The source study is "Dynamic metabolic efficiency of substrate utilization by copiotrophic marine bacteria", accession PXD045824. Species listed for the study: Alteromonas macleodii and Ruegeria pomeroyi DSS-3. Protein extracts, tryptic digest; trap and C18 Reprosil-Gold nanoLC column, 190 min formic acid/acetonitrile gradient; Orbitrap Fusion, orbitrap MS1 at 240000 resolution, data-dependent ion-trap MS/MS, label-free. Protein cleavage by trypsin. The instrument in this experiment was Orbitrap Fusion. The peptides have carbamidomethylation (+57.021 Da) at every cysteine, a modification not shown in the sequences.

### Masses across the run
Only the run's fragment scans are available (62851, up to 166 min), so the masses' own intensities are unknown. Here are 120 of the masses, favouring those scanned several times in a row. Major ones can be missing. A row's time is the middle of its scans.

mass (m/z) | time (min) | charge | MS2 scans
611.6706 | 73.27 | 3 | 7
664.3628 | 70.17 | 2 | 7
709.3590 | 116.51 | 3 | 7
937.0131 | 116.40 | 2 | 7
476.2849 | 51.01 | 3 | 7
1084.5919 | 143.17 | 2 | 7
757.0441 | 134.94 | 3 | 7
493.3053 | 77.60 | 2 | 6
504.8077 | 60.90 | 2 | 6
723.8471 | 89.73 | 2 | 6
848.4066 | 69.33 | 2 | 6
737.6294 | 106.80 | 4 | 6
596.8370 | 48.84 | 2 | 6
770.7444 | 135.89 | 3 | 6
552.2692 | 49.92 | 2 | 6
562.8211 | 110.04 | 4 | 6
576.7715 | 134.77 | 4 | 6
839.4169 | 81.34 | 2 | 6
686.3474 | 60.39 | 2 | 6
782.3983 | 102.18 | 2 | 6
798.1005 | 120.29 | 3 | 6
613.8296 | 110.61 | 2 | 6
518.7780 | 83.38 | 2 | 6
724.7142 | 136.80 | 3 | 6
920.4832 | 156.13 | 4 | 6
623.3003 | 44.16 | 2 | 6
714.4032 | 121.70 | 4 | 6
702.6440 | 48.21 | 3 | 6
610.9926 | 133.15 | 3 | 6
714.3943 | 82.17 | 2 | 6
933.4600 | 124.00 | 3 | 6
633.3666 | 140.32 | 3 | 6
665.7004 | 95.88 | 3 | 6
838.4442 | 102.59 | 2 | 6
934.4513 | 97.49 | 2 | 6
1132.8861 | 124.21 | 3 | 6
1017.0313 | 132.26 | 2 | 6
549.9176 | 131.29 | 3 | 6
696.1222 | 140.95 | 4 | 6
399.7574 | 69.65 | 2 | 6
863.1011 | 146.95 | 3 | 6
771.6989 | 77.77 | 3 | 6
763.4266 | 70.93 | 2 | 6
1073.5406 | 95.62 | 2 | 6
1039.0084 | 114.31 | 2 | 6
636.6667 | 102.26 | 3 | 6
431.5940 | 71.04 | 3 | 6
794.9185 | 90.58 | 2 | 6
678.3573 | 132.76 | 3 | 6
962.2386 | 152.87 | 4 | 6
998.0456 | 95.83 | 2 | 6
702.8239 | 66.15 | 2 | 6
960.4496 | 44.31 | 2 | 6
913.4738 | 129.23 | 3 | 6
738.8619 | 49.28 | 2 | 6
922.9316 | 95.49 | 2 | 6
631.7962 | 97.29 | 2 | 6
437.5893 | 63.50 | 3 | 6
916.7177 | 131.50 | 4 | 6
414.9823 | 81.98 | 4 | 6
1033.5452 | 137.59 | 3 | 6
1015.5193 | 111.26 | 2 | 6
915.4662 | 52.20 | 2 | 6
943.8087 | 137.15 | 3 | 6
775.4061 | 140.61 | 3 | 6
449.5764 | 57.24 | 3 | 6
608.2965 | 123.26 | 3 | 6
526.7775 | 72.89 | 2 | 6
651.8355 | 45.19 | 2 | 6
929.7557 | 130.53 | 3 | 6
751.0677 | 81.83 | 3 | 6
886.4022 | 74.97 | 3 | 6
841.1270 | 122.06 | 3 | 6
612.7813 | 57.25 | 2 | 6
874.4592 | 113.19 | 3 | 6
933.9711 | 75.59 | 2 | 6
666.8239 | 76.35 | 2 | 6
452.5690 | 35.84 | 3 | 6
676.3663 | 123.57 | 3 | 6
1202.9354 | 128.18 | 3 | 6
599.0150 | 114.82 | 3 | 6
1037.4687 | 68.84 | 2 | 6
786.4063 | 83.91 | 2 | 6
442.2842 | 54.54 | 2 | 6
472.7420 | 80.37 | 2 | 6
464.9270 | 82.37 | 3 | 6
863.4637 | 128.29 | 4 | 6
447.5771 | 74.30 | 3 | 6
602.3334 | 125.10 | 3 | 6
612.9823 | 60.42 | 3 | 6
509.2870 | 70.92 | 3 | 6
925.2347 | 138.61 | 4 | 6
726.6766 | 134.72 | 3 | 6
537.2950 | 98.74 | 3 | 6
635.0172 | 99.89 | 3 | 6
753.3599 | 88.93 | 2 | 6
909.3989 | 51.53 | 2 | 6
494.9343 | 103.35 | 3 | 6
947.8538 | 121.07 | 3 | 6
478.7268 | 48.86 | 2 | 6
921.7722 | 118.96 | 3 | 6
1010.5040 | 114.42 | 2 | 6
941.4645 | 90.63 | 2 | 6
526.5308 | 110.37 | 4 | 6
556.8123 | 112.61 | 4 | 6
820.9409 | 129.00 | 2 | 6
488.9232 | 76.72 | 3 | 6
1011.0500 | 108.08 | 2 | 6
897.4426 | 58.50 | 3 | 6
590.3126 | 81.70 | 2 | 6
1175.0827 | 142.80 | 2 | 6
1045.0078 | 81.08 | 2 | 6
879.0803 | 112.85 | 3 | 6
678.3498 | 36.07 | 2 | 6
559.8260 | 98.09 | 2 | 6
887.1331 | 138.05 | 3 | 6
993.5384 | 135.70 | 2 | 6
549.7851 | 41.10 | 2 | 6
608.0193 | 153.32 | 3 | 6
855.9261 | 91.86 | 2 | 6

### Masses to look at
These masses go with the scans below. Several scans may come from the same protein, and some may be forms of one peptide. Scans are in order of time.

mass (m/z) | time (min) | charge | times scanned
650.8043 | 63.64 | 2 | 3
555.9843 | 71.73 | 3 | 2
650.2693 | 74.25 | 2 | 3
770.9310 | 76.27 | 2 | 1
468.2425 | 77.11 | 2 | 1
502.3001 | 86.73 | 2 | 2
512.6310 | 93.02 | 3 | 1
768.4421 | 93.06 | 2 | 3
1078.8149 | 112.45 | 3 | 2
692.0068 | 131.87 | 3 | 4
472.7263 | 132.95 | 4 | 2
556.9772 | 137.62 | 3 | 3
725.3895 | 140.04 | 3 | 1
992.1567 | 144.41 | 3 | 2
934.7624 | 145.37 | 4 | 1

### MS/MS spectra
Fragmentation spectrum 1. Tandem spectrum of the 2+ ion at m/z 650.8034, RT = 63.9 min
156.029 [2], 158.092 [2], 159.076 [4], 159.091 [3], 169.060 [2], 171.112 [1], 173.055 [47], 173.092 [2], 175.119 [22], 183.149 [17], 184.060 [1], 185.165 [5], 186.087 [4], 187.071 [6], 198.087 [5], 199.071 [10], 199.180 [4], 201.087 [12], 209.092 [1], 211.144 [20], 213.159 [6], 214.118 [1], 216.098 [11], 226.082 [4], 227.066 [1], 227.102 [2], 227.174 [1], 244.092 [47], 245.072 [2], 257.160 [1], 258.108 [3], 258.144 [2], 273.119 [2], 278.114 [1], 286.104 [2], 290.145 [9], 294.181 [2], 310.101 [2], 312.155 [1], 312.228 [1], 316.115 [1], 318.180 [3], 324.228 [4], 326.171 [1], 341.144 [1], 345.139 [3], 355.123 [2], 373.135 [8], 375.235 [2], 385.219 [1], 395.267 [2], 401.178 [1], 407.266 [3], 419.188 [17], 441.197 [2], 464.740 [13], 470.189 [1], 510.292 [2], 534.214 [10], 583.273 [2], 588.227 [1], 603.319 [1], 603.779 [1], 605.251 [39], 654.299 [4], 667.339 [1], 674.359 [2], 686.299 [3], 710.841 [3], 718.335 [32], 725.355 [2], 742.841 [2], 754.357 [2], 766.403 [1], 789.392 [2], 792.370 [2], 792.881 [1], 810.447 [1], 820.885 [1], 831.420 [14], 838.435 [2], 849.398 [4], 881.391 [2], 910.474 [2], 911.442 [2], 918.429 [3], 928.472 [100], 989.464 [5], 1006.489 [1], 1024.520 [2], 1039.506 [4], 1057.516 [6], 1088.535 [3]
Peak identities: {"y1-NH3": 158.092, "internal AD-CO": 159.076, "b2": 173.055, "internal AE-CO": 173.092, "y1": 175.119, "internal PL-CO": 183.149, "internal AD": 187.071, "internal LI-CO": 199.180, "internal AE": 201.087, "internal EP-H2O": 209.092, "internal PL": 211.144, "a3": 216.098, "b3-H2O": 226.082, "internal EP": 227.102, "internal LI": 227.174, "b3": 244.092, "internal GAE": 258.108, "y2-NH3": 273.119, "y2": 290.145, "internal ADE": 316.115, "internal PLI": 324.228, "a4": 345.139, "b4-H2O": 355.123, "b4": 373.135, "internal PLIA": 395.267, "y3-H2O": 401.178, "y3": 419.188, "y8^2": 464.740, "b5": 470.189, "internal PLIAD": 510.292, "y4": 534.214, "b6": 583.273, "y5-NH3": 588.227, "y5": 605.251, "y6": 718.335, "y7": 831.420, "y8-NH3": 911.442, "y8": 928.472, "y9-H2O": 1039.506, "y9": 1057.516}
Interpretation: DGAEPLIADEDR, high, 99%

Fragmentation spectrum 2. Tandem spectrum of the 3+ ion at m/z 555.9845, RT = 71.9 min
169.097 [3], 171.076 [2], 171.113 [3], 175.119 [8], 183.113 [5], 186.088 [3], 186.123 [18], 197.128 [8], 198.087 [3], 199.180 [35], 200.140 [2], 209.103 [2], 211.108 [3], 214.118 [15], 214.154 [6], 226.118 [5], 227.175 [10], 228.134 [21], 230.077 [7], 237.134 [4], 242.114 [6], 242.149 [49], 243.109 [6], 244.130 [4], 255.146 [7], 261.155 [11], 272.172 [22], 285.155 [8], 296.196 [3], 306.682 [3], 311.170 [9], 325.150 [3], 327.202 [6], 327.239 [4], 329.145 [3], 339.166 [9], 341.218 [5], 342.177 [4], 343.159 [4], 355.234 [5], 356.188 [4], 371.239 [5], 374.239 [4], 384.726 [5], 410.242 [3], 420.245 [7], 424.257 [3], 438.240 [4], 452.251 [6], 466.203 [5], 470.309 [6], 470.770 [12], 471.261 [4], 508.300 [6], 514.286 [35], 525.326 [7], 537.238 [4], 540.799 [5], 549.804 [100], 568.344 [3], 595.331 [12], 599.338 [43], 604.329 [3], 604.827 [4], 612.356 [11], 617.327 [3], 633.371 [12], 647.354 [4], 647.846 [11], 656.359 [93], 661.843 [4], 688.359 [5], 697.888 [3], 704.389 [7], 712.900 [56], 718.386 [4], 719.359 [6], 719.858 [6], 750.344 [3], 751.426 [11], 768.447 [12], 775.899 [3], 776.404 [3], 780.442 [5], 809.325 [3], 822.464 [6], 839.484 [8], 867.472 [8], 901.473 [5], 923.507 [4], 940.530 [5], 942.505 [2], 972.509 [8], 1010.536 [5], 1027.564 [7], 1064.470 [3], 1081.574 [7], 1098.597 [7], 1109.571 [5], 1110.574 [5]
Peak identities: {"internal VA": 171.113, "y1": 175.119, "internal NV-CO": 186.123, "internal LN-CO": 200.140, "internal NV": 214.118, "a3": 214.154, "internal GVS-H2O": 226.118, "internal LN": 228.134, "b3": 242.149, "internal GVS": 244.130, "y2-NH3": 255.146, "y2": 272.172, "internal NVA": 285.155, "y5^2": 306.682, "internal LNV": 327.202, "a4": 327.239, "b4": 355.234, "y7^2": 384.726, "y8^2": 420.245, "b5-NH3": 452.251, "y9^2": 470.770, "y4-NH3": 508.300, "y10^2": 514.286, "y4": 525.326, "y11-H2O^2": 540.799, "y11^2": 549.804, "b6": 568.344, "y5-NH3": 595.331, "y12^2": 599.338, "y5": 612.356, "y13-H2O^2": 647.354, "y13-NH3^2": 647.846, "y13^2": 656.359, "b15^2": 697.888, "y14-NH3^2": 704.389, "y14^2": 712.900, "y7-NH3": 751.426, "y7": 768.447, "y8-NH3": 822.464, "y8": 839.484, "y9-NH3": 923.507, "y9": 940.530, "y10-NH3": 1010.536, "y10": 1027.564, "y11-NH3": 1081.574, "y11": 1098.597}
Interpretation: GAILNVASTAGVSPRPR, high, 99%
Further peaks fit a co-eluting peptide: LLNDVHANVANELNK [z=3] - b2 227.175, y2 261.155, b3 341.218, y3 374.239, y5 617.327, y6 688.359, y8 901.473, y9 972.509, y10 1109.571

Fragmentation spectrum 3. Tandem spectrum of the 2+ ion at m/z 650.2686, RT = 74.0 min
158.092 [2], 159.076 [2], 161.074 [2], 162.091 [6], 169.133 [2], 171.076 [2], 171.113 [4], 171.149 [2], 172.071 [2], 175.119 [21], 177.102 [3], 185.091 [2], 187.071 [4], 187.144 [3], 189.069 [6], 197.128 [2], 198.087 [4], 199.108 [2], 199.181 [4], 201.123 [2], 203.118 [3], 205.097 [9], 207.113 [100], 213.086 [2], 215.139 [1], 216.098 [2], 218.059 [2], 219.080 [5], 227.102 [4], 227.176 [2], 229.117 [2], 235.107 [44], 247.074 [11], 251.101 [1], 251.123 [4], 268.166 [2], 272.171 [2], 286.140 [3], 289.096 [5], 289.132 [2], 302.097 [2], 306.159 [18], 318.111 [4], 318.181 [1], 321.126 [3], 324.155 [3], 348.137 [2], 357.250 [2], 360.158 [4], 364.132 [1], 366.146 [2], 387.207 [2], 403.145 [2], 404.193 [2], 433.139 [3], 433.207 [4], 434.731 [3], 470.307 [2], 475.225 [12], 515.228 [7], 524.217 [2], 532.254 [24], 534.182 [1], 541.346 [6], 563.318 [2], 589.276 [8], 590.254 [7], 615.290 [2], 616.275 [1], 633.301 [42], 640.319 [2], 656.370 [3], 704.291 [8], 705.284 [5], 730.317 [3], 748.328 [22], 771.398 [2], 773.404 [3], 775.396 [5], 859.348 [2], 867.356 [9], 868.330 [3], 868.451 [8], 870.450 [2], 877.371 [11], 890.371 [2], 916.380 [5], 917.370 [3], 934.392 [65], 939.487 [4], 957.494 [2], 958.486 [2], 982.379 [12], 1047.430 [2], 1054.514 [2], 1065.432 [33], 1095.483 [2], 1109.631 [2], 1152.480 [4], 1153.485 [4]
Peak identities: {"y1-NH3": 158.092, "internal GE-CO": 159.076, "internal MG-CO": 161.074, "internal TP-CO": 171.113, "y1": 175.119, "internal GE": 187.071, "internal MG": 189.069, "internal TP": 199.108, "a2": 207.113, "internal PE": 227.102, "b2": 235.107, "y2-NH3": 289.132, "internal GED": 302.097, "y2": 306.159, "internal MGE": 318.111, "b3-H2O": 348.137, "b3": 366.146, "internal GEDT": 403.145, "internal MGED": 433.139, "y4-NH3": 515.228, "y9-H2O^2": 524.217, "y4": 532.254, "y5-H2O": 615.290, "y5-NH3": 616.275, "y5": 633.301, "y6-H2O": 730.317, "y6": 748.328, "y7": 877.371, "y8-H2O": 916.380, "y8-NH3": 917.370, "y8": 934.392, "y9-H2O": 1047.430, "y9": 1065.432}
Interpretation: SFMGEDTPEMR, high, 99%

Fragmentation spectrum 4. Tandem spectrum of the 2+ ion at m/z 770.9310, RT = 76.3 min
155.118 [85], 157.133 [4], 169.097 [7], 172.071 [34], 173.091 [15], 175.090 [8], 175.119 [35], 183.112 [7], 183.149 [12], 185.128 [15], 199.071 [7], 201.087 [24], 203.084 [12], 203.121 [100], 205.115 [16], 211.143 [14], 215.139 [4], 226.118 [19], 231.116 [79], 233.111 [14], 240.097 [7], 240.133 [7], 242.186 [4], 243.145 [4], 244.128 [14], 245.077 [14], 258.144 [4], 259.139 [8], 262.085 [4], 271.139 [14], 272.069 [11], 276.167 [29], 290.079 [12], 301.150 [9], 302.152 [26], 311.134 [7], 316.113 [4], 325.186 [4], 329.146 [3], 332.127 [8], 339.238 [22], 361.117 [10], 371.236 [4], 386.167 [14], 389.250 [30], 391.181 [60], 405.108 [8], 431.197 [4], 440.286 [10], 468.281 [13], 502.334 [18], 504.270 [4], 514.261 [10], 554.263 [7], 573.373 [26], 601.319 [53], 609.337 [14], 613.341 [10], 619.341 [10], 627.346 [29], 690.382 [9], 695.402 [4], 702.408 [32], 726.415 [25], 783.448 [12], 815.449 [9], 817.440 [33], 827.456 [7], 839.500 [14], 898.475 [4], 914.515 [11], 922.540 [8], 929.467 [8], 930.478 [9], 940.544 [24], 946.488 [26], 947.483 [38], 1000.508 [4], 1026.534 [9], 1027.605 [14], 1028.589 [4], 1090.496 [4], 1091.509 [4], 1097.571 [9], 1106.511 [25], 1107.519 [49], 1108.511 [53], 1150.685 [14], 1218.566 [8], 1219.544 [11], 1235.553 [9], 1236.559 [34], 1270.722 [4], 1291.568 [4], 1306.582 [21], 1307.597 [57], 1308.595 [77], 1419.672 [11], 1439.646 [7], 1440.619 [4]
Peak identities: nothing assigned
Interpretation: unknown

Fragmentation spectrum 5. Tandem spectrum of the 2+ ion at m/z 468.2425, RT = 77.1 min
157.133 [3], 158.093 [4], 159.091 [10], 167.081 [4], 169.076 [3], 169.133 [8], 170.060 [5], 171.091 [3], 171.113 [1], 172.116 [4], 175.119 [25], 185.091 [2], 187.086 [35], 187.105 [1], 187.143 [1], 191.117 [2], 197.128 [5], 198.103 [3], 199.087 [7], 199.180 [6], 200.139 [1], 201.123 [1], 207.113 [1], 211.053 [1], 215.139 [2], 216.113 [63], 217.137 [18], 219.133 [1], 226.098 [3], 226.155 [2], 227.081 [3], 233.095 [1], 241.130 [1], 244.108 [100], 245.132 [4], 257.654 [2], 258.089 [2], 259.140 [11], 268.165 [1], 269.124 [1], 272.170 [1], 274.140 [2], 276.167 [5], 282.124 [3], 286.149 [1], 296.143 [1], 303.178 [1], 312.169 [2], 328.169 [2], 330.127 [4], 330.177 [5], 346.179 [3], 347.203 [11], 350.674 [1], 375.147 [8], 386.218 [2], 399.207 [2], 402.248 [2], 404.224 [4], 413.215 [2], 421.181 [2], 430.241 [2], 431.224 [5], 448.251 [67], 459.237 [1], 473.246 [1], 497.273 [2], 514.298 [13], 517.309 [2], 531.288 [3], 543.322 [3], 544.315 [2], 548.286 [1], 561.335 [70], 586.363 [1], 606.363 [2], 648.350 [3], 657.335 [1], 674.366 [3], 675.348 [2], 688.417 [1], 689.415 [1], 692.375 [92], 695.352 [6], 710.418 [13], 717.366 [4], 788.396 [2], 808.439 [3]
Peak identities: {"y1-NH3": 158.093, "Imm-W": 159.091, "y1": 175.119, "internal IT-CO": 187.143, "internal IT-H2O": 197.128, "internal IT": 215.139, "a2": 216.113, "internal MI-CO": 217.137, "b2-H2O": 226.098, "b2": 244.108, "internal MI": 245.132, "y2-NH3": 259.140, "internal TAT": 274.140, "y2": 276.167, "internal MIT-H2O": 328.169, "y3-NH3": 330.177, "internal MIT": 346.179, "y3": 347.203, "b3": 375.147, "y4-H2O": 430.241, "y4-NH3": 431.224, "y4": 448.251, "parent-H2O^2": 459.237, "y5-H2O": 543.322, "y5": 561.335, "y6-H2O": 674.366, "y6-NH3": 675.348, "y6": 692.375}
Interpretation: GWMITATR, high, 99%

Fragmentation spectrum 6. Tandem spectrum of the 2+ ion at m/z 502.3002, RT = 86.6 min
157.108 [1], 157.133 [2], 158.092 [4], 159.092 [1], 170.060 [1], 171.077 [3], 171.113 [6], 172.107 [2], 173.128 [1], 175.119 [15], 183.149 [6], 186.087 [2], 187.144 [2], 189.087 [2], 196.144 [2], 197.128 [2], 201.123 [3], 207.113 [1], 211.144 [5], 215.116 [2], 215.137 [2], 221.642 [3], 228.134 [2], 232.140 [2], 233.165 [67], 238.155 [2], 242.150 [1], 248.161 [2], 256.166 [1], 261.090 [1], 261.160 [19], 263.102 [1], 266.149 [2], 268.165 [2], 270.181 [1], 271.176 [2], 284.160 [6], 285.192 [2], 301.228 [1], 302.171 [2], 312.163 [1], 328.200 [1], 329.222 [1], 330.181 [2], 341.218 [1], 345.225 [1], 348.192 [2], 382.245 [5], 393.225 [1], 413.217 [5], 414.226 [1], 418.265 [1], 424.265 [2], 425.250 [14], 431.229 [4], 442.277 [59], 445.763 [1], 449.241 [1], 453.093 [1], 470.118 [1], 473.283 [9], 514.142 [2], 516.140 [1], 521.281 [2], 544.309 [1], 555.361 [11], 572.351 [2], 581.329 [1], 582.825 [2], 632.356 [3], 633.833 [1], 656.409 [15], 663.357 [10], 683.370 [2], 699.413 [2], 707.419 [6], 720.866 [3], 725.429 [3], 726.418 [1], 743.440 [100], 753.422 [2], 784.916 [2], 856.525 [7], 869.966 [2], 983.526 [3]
Peak identities: {"y1-H2O": 157.108, "y1-NH3": 158.092, "internal ST-H2O": 171.077, "internal LG": 171.113, "internal LS-CO": 173.128, "y1": 175.119, "internal IP-CO": 183.149, "internal ST": 189.087, "internal LS": 201.123, "internal IP": 211.144, "y2-NH3": 215.116, "y4^2": 221.642, "y2": 232.140, "a2": 233.165, "b2": 261.160, "internal PLG": 268.165, "internal LST-H2O": 284.160, "internal LST": 302.171, "y3-NH3": 328.200, "b3-H2O": 330.181, "y3": 345.225, "b3": 348.192, "y4-H2O": 424.265, "y4-NH3": 425.250, "b4-H2O": 431.229, "y4": 442.277, "b4": 449.241, "b5-H2O": 544.309, "y5": 555.361, "y6": 656.409, "y7-H2O": 725.429, "y7-NH3": 726.418, "y7": 743.440, "y8": 856.525}
Interpretation: FLSTIPLGR, high, 99%

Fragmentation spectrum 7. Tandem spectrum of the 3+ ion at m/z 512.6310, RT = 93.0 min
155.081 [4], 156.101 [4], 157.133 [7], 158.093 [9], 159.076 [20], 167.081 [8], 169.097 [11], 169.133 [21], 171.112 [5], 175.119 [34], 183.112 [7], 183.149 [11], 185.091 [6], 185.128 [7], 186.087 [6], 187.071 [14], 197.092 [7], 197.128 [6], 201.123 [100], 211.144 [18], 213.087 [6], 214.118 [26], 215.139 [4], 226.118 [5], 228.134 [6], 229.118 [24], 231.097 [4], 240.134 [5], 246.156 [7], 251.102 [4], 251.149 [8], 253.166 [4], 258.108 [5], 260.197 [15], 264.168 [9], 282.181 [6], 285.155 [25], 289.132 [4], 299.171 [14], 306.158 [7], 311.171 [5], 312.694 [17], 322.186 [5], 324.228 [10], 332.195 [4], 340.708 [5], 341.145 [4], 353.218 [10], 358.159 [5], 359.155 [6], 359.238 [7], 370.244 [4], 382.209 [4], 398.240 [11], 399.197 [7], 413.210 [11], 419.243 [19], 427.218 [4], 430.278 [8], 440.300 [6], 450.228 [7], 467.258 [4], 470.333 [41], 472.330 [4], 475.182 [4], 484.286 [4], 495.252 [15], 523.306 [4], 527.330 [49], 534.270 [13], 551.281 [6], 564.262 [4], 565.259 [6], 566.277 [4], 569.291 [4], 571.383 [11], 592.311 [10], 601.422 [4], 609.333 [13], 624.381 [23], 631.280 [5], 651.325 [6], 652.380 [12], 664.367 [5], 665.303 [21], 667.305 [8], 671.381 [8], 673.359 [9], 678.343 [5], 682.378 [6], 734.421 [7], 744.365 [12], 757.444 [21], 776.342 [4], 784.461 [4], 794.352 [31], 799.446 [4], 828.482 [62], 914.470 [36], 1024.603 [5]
Peak identities: {"b2-NH3": 197.092, "b2": 214.118, "internal VAG": 228.134, "internal AGE": 258.108, "y2": 260.197, "b3": 285.155, "internal NAL": 299.171, "internal NPV": 311.171, "internal PLL": 324.228, "internal AGET": 359.155, "a4": 370.244, "internal NPVA": 382.209, "b4": 398.240, "y4": 470.333, "b5-NH3": 495.252, "y5": 571.383, "b6-NH3": 592.311, "b6": 609.333, "y7": 757.444, "y8": 828.482, "y10": 1024.603}
Interpretation: VNALNPVAGETPLLK, high, 99%
Further peaks fit a co-eluting peptide: GLIRPDFDPPALAR [z=3] - b2 171.112, y1 175.119, y2 246.156, y3 359.238, y4 430.278, b4 440.300, y5 527.330, y6 624.381, b6 652.380, b7 799.446, b8 914.470

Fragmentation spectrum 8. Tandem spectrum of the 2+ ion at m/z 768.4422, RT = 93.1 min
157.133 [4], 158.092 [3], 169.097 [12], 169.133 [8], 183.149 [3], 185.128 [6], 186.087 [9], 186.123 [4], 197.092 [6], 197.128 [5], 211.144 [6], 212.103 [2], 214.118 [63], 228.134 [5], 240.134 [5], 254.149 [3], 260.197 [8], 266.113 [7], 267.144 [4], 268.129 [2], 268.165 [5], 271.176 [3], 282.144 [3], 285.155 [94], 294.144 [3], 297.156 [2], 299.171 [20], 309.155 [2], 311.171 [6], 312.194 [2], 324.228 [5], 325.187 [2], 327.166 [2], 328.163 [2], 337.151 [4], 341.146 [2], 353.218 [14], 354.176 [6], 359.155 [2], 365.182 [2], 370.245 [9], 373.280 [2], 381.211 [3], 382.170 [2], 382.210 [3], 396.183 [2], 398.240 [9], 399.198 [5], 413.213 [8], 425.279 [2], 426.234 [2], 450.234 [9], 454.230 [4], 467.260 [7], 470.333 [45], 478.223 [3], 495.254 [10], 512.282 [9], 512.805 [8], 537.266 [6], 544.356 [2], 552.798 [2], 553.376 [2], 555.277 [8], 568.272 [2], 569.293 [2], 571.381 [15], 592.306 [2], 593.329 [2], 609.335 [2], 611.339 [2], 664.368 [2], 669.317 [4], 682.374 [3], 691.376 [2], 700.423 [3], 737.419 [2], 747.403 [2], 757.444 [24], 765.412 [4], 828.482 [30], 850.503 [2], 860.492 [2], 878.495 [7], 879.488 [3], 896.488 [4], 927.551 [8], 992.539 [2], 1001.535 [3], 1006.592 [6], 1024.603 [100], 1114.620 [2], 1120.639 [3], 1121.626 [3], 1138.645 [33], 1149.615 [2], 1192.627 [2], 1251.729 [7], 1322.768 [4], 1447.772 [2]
Same neutral mass as scan 7, at another charge and at about the same time. Shared peaks include scan 7's b4, b6, y2, y4, y5, y7, y8 and y10.
Peak identities: {"internal AL-CO": 157.133, "internal NA-CO": 158.092, "internal PV-CO": 169.133, "internal PL-CO": 183.149, "internal AL": 185.128, "internal NA": 186.087, "a2": 186.123, "b2-NH3": 197.092, "internal PV": 197.128, "internal PL": 211.144, "internal NP": 212.103, "b2": 214.118, "internal LN": 228.134, "y2": 260.197, "b3-H2O": 267.144, "b3-NH3": 268.129, "internal PVA": 268.165, "b3": 285.155, "internal NAL": 299.171, "internal NPV": 311.171, "internal TPL": 312.194, "internal PLL": 324.228, "internal LNP": 325.187, "internal AGET": 359.155, "a4": 370.245, "y3": 373.280, "b4-NH3": 381.211, "internal NPVA": 382.210, "b4": 398.240, "internal NALN": 413.213, "internal TPLL": 425.279, "internal PVAGE": 454.230, "y4": 470.333, "b5-NH3": 495.254, "b5": 512.282, "y10^2": 512.805, "y5-H2O": 553.376, "internal PVAGET": 555.277, "y5": 571.381, "b6-NH3": 592.306, "b6": 609.335, "b7-NH3": 691.376, "y6": 700.423, "y7": 757.444, "y8": 828.482, "y9": 927.551, "y10-H2O": 1006.592, "y10": 1024.603, "y11-H2O": 1120.639, "y11-NH3": 1121.626, "y11": 1138.645, "y12": 1251.729, "y13": 1322.768}
Interpretation: VNALNPVAGETPLLK, high, 99%

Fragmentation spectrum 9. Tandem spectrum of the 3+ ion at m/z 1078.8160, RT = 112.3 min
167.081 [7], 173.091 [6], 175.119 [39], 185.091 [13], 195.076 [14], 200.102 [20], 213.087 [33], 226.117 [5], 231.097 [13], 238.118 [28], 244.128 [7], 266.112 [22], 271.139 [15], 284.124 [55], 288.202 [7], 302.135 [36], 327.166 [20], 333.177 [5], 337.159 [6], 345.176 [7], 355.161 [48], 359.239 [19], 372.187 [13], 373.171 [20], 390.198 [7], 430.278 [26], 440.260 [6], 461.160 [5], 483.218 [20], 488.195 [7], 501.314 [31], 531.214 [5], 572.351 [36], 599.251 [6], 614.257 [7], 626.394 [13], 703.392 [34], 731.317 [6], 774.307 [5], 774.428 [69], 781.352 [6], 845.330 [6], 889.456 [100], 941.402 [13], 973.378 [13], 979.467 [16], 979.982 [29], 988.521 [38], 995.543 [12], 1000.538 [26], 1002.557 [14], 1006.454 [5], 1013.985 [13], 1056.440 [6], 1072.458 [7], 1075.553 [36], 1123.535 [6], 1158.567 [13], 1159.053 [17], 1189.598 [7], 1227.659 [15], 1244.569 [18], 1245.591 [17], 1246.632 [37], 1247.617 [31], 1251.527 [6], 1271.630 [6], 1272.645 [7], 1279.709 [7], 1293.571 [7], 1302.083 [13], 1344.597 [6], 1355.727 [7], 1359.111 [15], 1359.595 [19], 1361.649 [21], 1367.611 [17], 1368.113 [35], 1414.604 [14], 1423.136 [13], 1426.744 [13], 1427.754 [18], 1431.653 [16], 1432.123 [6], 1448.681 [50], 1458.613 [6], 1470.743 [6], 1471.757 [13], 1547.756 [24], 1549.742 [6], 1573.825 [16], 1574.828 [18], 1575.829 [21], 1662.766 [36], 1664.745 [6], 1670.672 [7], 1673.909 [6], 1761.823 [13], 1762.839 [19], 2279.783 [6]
Peak identities: {"internal TA": 173.091, "y1": 175.119, "internal AQ": 200.102, "b2-H2O": 213.087, "internal TAA-H2O": 226.117, "b2": 231.097, "internal TAA": 244.128, "internal AAQ": 271.139, "b3-H2O": 284.124, "y2": 288.202, "b3": 302.135, "internal AHQ": 337.159, "a4": 345.176, "b4-H2O": 355.161, "y3": 359.239, "internal TAAQ": 372.187, "b4": 373.171, "y4": 430.278, "b5-H2O": 483.218, "y5": 501.314, "y6": 572.351, "b6-H2O": 614.257, "y7": 703.392, "y8": 774.428, "y9": 889.456, "y10": 988.521, "y20^2": 1013.985, "y11": 1075.553, "y23^2": 1158.567, "y12": 1189.598, "y25^2": 1244.569, "y13": 1246.632, "y26-NH3^2": 1293.571, "y26^2": 1302.083, "y27-NH3^2": 1359.111, "y14": 1361.649, "y27^2": 1367.611, "y27^2 isotope": 1368.113, "y28-NH3^2": 1423.136, "y28^2": 1431.653, "y15": 1448.681, "y16": 1547.756, "y17": 1662.766, "b16-NH3": 1670.672, "y18": 1761.823, "y18 isotope": 1762.839}
Interpretation: ETAAQMDGDAFAHQVDVSDGNSVDAMAAAALR, high, 99%

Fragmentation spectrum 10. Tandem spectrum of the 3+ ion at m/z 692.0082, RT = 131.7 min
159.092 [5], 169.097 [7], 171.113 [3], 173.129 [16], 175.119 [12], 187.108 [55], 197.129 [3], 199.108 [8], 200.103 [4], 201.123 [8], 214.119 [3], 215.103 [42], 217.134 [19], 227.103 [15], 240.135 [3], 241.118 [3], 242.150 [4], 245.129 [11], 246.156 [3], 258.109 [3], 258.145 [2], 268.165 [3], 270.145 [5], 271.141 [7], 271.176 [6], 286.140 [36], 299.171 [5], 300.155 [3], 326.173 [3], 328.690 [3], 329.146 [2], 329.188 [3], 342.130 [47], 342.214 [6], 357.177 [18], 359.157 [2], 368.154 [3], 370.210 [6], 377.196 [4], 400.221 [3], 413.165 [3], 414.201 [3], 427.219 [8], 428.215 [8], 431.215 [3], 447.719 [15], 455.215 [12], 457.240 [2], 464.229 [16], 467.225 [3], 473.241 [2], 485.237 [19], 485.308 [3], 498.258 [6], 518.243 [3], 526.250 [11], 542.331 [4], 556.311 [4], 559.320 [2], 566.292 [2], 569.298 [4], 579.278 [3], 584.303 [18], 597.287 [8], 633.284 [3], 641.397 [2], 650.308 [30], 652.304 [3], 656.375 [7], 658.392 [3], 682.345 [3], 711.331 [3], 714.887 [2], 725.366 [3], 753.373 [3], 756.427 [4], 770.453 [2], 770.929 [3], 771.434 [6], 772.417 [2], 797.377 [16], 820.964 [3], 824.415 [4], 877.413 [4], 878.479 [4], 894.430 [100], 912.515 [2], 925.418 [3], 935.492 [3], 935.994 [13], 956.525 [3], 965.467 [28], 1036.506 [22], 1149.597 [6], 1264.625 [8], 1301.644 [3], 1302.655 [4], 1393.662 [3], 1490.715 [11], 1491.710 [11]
Peak identities: {"Imm-W": 159.092, "internal AP": 169.097, "internal VA": 171.113, "y1": 175.119, "a2": 187.108, "internal VP": 197.129, "internal PE-CO": 199.108, "internal AAG": 200.103, "internal AAA": 214.119, "b2": 215.103, "internal PF-CO": 217.134, "internal PE": 227.103, "internal AAP": 240.135, "internal VAA": 242.150, "internal PF": 245.129, "y2": 246.156, "a3": 258.145, "internal AAAG": 271.141, "b3": 286.140, "internal AAGV": 299.171, "internal DLA": 300.155, "internal VPE": 326.173, "internal PED": 342.130, "b4": 357.177, "y3": 377.196, "a5": 400.221, "b5": 428.215, "y7^2": 447.719, "internal PEDL": 455.215, "a6": 457.240, "y4": 464.229, "b6-H2O": 467.225, "b6": 485.237, "internal PFWS": 518.243, "internal PEDLA": 526.250, "a7": 556.311, "b7-H2O": 566.292, "b7": 584.303, "internal PEDLAA": 597.287, "y5-NH3": 633.284, "y5": 650.308, "y6": 797.377, "y7": 894.430, "b10": 925.418, "y8": 965.467, "y9": 1036.506, "y10": 1149.597, "y11": 1264.625, "y12": 1393.662, "y13": 1490.715, "y13 isotope": 1491.710}
Interpretation: DVAAAGVPEDLAAPFWSMAR, high, 99%

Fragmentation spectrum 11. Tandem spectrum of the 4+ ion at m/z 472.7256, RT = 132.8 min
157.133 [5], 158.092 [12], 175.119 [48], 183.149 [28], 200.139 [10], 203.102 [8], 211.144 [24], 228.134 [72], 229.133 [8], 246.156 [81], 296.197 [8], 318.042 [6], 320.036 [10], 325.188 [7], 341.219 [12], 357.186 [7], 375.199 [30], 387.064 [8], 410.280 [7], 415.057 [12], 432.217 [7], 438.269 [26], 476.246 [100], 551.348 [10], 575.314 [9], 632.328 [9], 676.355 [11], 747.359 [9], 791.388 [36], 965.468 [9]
Peak identities: nothing assigned
Interpretation: none found

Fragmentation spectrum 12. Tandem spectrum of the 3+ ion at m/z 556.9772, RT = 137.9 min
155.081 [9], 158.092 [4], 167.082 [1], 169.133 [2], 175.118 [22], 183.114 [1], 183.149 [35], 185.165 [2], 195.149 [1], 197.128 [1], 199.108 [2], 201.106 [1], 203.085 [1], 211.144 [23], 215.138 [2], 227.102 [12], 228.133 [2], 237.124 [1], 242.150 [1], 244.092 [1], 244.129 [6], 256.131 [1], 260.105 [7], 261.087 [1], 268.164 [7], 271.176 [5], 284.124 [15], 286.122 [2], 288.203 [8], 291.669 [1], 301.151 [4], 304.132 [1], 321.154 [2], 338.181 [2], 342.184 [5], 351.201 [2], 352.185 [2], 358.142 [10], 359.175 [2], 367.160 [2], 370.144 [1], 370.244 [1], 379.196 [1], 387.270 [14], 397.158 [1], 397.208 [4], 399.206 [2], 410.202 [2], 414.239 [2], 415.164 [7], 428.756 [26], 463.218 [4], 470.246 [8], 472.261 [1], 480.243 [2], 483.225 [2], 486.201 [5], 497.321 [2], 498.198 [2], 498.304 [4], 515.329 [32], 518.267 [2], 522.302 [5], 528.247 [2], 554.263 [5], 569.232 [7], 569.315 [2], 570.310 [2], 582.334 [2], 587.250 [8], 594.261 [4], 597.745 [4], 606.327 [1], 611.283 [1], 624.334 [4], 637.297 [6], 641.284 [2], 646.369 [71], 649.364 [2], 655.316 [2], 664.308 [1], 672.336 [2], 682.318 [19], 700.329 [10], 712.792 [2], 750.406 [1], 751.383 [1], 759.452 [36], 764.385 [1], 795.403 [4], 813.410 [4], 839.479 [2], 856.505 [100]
Peak identities: {"b2": 155.081, "y1-NH3": 158.092, "y1": 175.118, "internal LP-CO": 183.149, "internal TL-H2O": 197.128, "internal PE-CO": 199.108, "internal MA": 203.085, "internal LP": 211.144, "internal TL": 215.138, "internal PE": 227.102, "internal QV": 228.133, "a3": 256.131, "internal MQ": 260.105, "internal EM": 261.087, "y2-NH3": 271.176, "b3": 284.124, "internal MAT-H2O": 286.122, "y2": 288.203, "internal MAT": 304.132, "internal PLM": 342.184, "internal PEM": 358.142, "internal MQV": 359.175, "y3-NH3": 370.244, "y3": 387.270, "b4": 415.164, "y7^2": 428.756, "internal LMQV": 472.261, "b5": 486.201, "y4-H2O": 497.321, "y4-NH3": 498.304, "y4": 515.329, "b6-H2O": 569.232, "internal PLMQV": 569.315, "b6": 587.250, "y5": 646.369, "a7": 672.336, "b7-H2O": 682.318, "b7": 700.329, "y6": 759.452, "b8-H2O": 795.403, "b8": 813.410, "y7-NH3": 839.479, "y7": 856.505}
Interpretation: GPEMATLLPLMQVIR, high, 99%

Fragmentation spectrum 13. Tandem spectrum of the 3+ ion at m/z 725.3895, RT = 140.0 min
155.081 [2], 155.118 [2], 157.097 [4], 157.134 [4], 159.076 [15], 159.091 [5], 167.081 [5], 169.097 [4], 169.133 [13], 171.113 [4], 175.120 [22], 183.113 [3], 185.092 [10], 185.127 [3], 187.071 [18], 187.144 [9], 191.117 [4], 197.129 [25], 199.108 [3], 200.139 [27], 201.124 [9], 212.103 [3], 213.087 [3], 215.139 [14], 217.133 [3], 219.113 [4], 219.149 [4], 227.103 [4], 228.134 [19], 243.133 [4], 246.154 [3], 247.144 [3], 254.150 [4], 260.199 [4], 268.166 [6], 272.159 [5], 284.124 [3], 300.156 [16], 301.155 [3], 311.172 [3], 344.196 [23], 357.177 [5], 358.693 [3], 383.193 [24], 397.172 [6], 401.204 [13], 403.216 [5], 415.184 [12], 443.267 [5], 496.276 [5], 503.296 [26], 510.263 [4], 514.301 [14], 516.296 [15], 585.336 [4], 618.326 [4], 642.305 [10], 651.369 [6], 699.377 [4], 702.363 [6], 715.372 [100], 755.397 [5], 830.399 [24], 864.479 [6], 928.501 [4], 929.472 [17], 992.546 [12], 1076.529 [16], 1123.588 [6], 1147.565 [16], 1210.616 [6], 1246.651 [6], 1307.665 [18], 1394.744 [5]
Peak identities: {"internal AI-CO": 157.134, "a2": 159.076, "internal AP": 169.097, "internal PV-CO": 169.133, "internal VA": 171.113, "y1": 175.120, "internal TV-H2O": 183.113, "internal DP-CO": 185.092, "internal AI": 185.127, "b2": 187.071, "internal IT-CO": 187.144, "internal AF-CO": 191.117, "internal PV": 197.129, "internal TV": 201.124, "internal DP": 213.087, "internal IT": 215.139, "internal AF": 219.113, "internal VF-CO": 219.149, "internal VF": 247.144, "internal APV": 268.166, "a3": 272.159, "b3": 300.156, "y5-NH3^2": 301.155, "internal PVF": 344.196, "b4-H2O": 383.193, "b4": 401.204, "internal PVFV": 443.267, "b5-H2O": 496.276, "y4": 503.296, "internal PVFVA": 514.301, "y5": 618.326, "y6": 715.372, "y7": 830.399, "b9": 928.501, "y8": 929.472, "y9": 1076.529, "y10": 1147.565, "y11": 1246.651}
Interpretation: DAITIAPVFVAFVDPDQTVR, high, 99%
Further peaks fit a co-eluting peptide: NIEGLDILPSMGANVYDILK [z=3] - b2 228.134, y2 260.199, b3 357.177, y5 651.369, b7 755.397, y7 864.479, y9 992.546, y10 1123.588, y11 1210.616, y12 1307.665

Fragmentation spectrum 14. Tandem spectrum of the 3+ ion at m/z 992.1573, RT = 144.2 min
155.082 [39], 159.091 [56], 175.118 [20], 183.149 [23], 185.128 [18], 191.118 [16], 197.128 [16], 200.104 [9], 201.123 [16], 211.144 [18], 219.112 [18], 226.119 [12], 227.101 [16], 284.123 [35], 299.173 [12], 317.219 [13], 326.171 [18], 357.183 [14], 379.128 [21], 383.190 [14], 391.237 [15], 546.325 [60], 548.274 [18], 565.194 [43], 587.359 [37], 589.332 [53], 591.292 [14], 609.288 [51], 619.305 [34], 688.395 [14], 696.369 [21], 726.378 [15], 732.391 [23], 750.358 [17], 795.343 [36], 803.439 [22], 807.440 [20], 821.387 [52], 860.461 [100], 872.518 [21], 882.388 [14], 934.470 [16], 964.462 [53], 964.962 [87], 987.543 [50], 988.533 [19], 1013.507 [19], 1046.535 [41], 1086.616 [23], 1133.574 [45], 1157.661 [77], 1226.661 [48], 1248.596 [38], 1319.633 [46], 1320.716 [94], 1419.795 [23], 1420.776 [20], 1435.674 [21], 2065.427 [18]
Peak identities: {"Imm-W": 159.091, "a2": 191.118, "b2": 219.112, "internal PEG": 284.123, "internal QAV": 299.173, "y3": 317.219, "internal PLD": 326.171, "internal GPLD": 383.190, "y5": 546.325, "b5": 548.274, "internal PEGPLD": 609.288, "b6": 619.305, "y6": 732.391, "b7": 750.358, "y7": 803.439, "b8": 821.387, "y8": 860.461, "b9": 934.470, "y18^2": 964.462, "y18^2 isotope": 964.962, "y9": 1046.535, "y10": 1133.574, "y11": 1248.596, "y12": 1319.633}
Interpretation: AFVTEAMALLPEGPLDADSWGAWTQAVK, high, 99%
Further peaks fit a co-eluting peptide: IAQEANVSTVPGYMGLIEDADEAVKISNQIGYPVMIK [z=4] - b2 185.128, y3 391.237, y5 587.359, b7 726.378, y7 807.440

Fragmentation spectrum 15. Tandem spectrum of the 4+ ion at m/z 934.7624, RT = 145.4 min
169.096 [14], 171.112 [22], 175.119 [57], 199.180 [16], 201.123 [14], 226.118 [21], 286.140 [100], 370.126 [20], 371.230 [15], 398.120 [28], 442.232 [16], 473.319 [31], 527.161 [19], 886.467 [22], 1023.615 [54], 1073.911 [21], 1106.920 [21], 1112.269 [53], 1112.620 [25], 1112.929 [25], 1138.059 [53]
Peak identities: nothing assigned
Interpretation: unidentified

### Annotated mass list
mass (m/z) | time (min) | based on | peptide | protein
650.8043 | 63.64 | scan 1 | DGAEPLIADEDR | gltX1
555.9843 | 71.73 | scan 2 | GAILNVASTAGVSPRPR | Oxidoreductase, short chain dehydrogenase/reductase family (Q5LWS2)
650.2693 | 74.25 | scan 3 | SFMGEDTPEMR | Oxidoreductase, short chain dehydrogenase/reductase family (Q5LWS2)
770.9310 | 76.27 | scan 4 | unassigned | -
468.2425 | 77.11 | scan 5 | GWMITATR | Oxidoreductase, short chain dehydrogenase/reductase family (Q5LWS2)
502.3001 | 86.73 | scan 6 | FLSTIPLGR | Oxidoreductase, short chain dehydrogenase/reductase family (Q5LWS2)
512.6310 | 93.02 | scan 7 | VNALNPVAGETPLLK | Oxidoreductase, short chain dehydrogenase/reductase family (Q5LWS2)
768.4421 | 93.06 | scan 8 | VNALNPVAGETPLLK | Oxidoreductase, short chain dehydrogenase/reductase family (Q5LWS2)
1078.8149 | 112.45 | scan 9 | ETAAQMDGDAFAHQVDVSDGNSVDAMAAAALR | Oxidoreductase, short chain dehydrogenase/reductase family (Q5LWS2)
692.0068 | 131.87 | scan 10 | DVAAAGVPEDLAAPFWSMAR | gltX1
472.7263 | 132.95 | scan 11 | unassigned | -
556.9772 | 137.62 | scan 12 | GPEMATLLPLMQVIR | gltX1
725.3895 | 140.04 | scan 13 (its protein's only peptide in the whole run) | DAITIAPVFVAFVDPDQTVR | NUDIX domain protein (Q5LV99) (rests on one peptide)
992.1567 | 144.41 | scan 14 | AFVTEAMALLPEGPLDADSWGAWTQAVK | gltX1
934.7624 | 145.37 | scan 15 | unassigned | -

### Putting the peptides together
- Scans 1, 10, 12 and 14: 4 peptides of Glutamate--tRNA ligase 1 (gltX1, Q5LWB2). These scans cover residues 326-345, 363-402 and 426-440 of its 443 residues.
- Scans 2, 3, 5, 6, 7, 8 and 9: 6 peptides of Oxidoreductase, short chain dehydrogenase/reductase family (SPO0128, Q5LWS2). These scans cover residues 47-78, 135-151, 160-167, 180-205 and 208-216 of its 251 residues.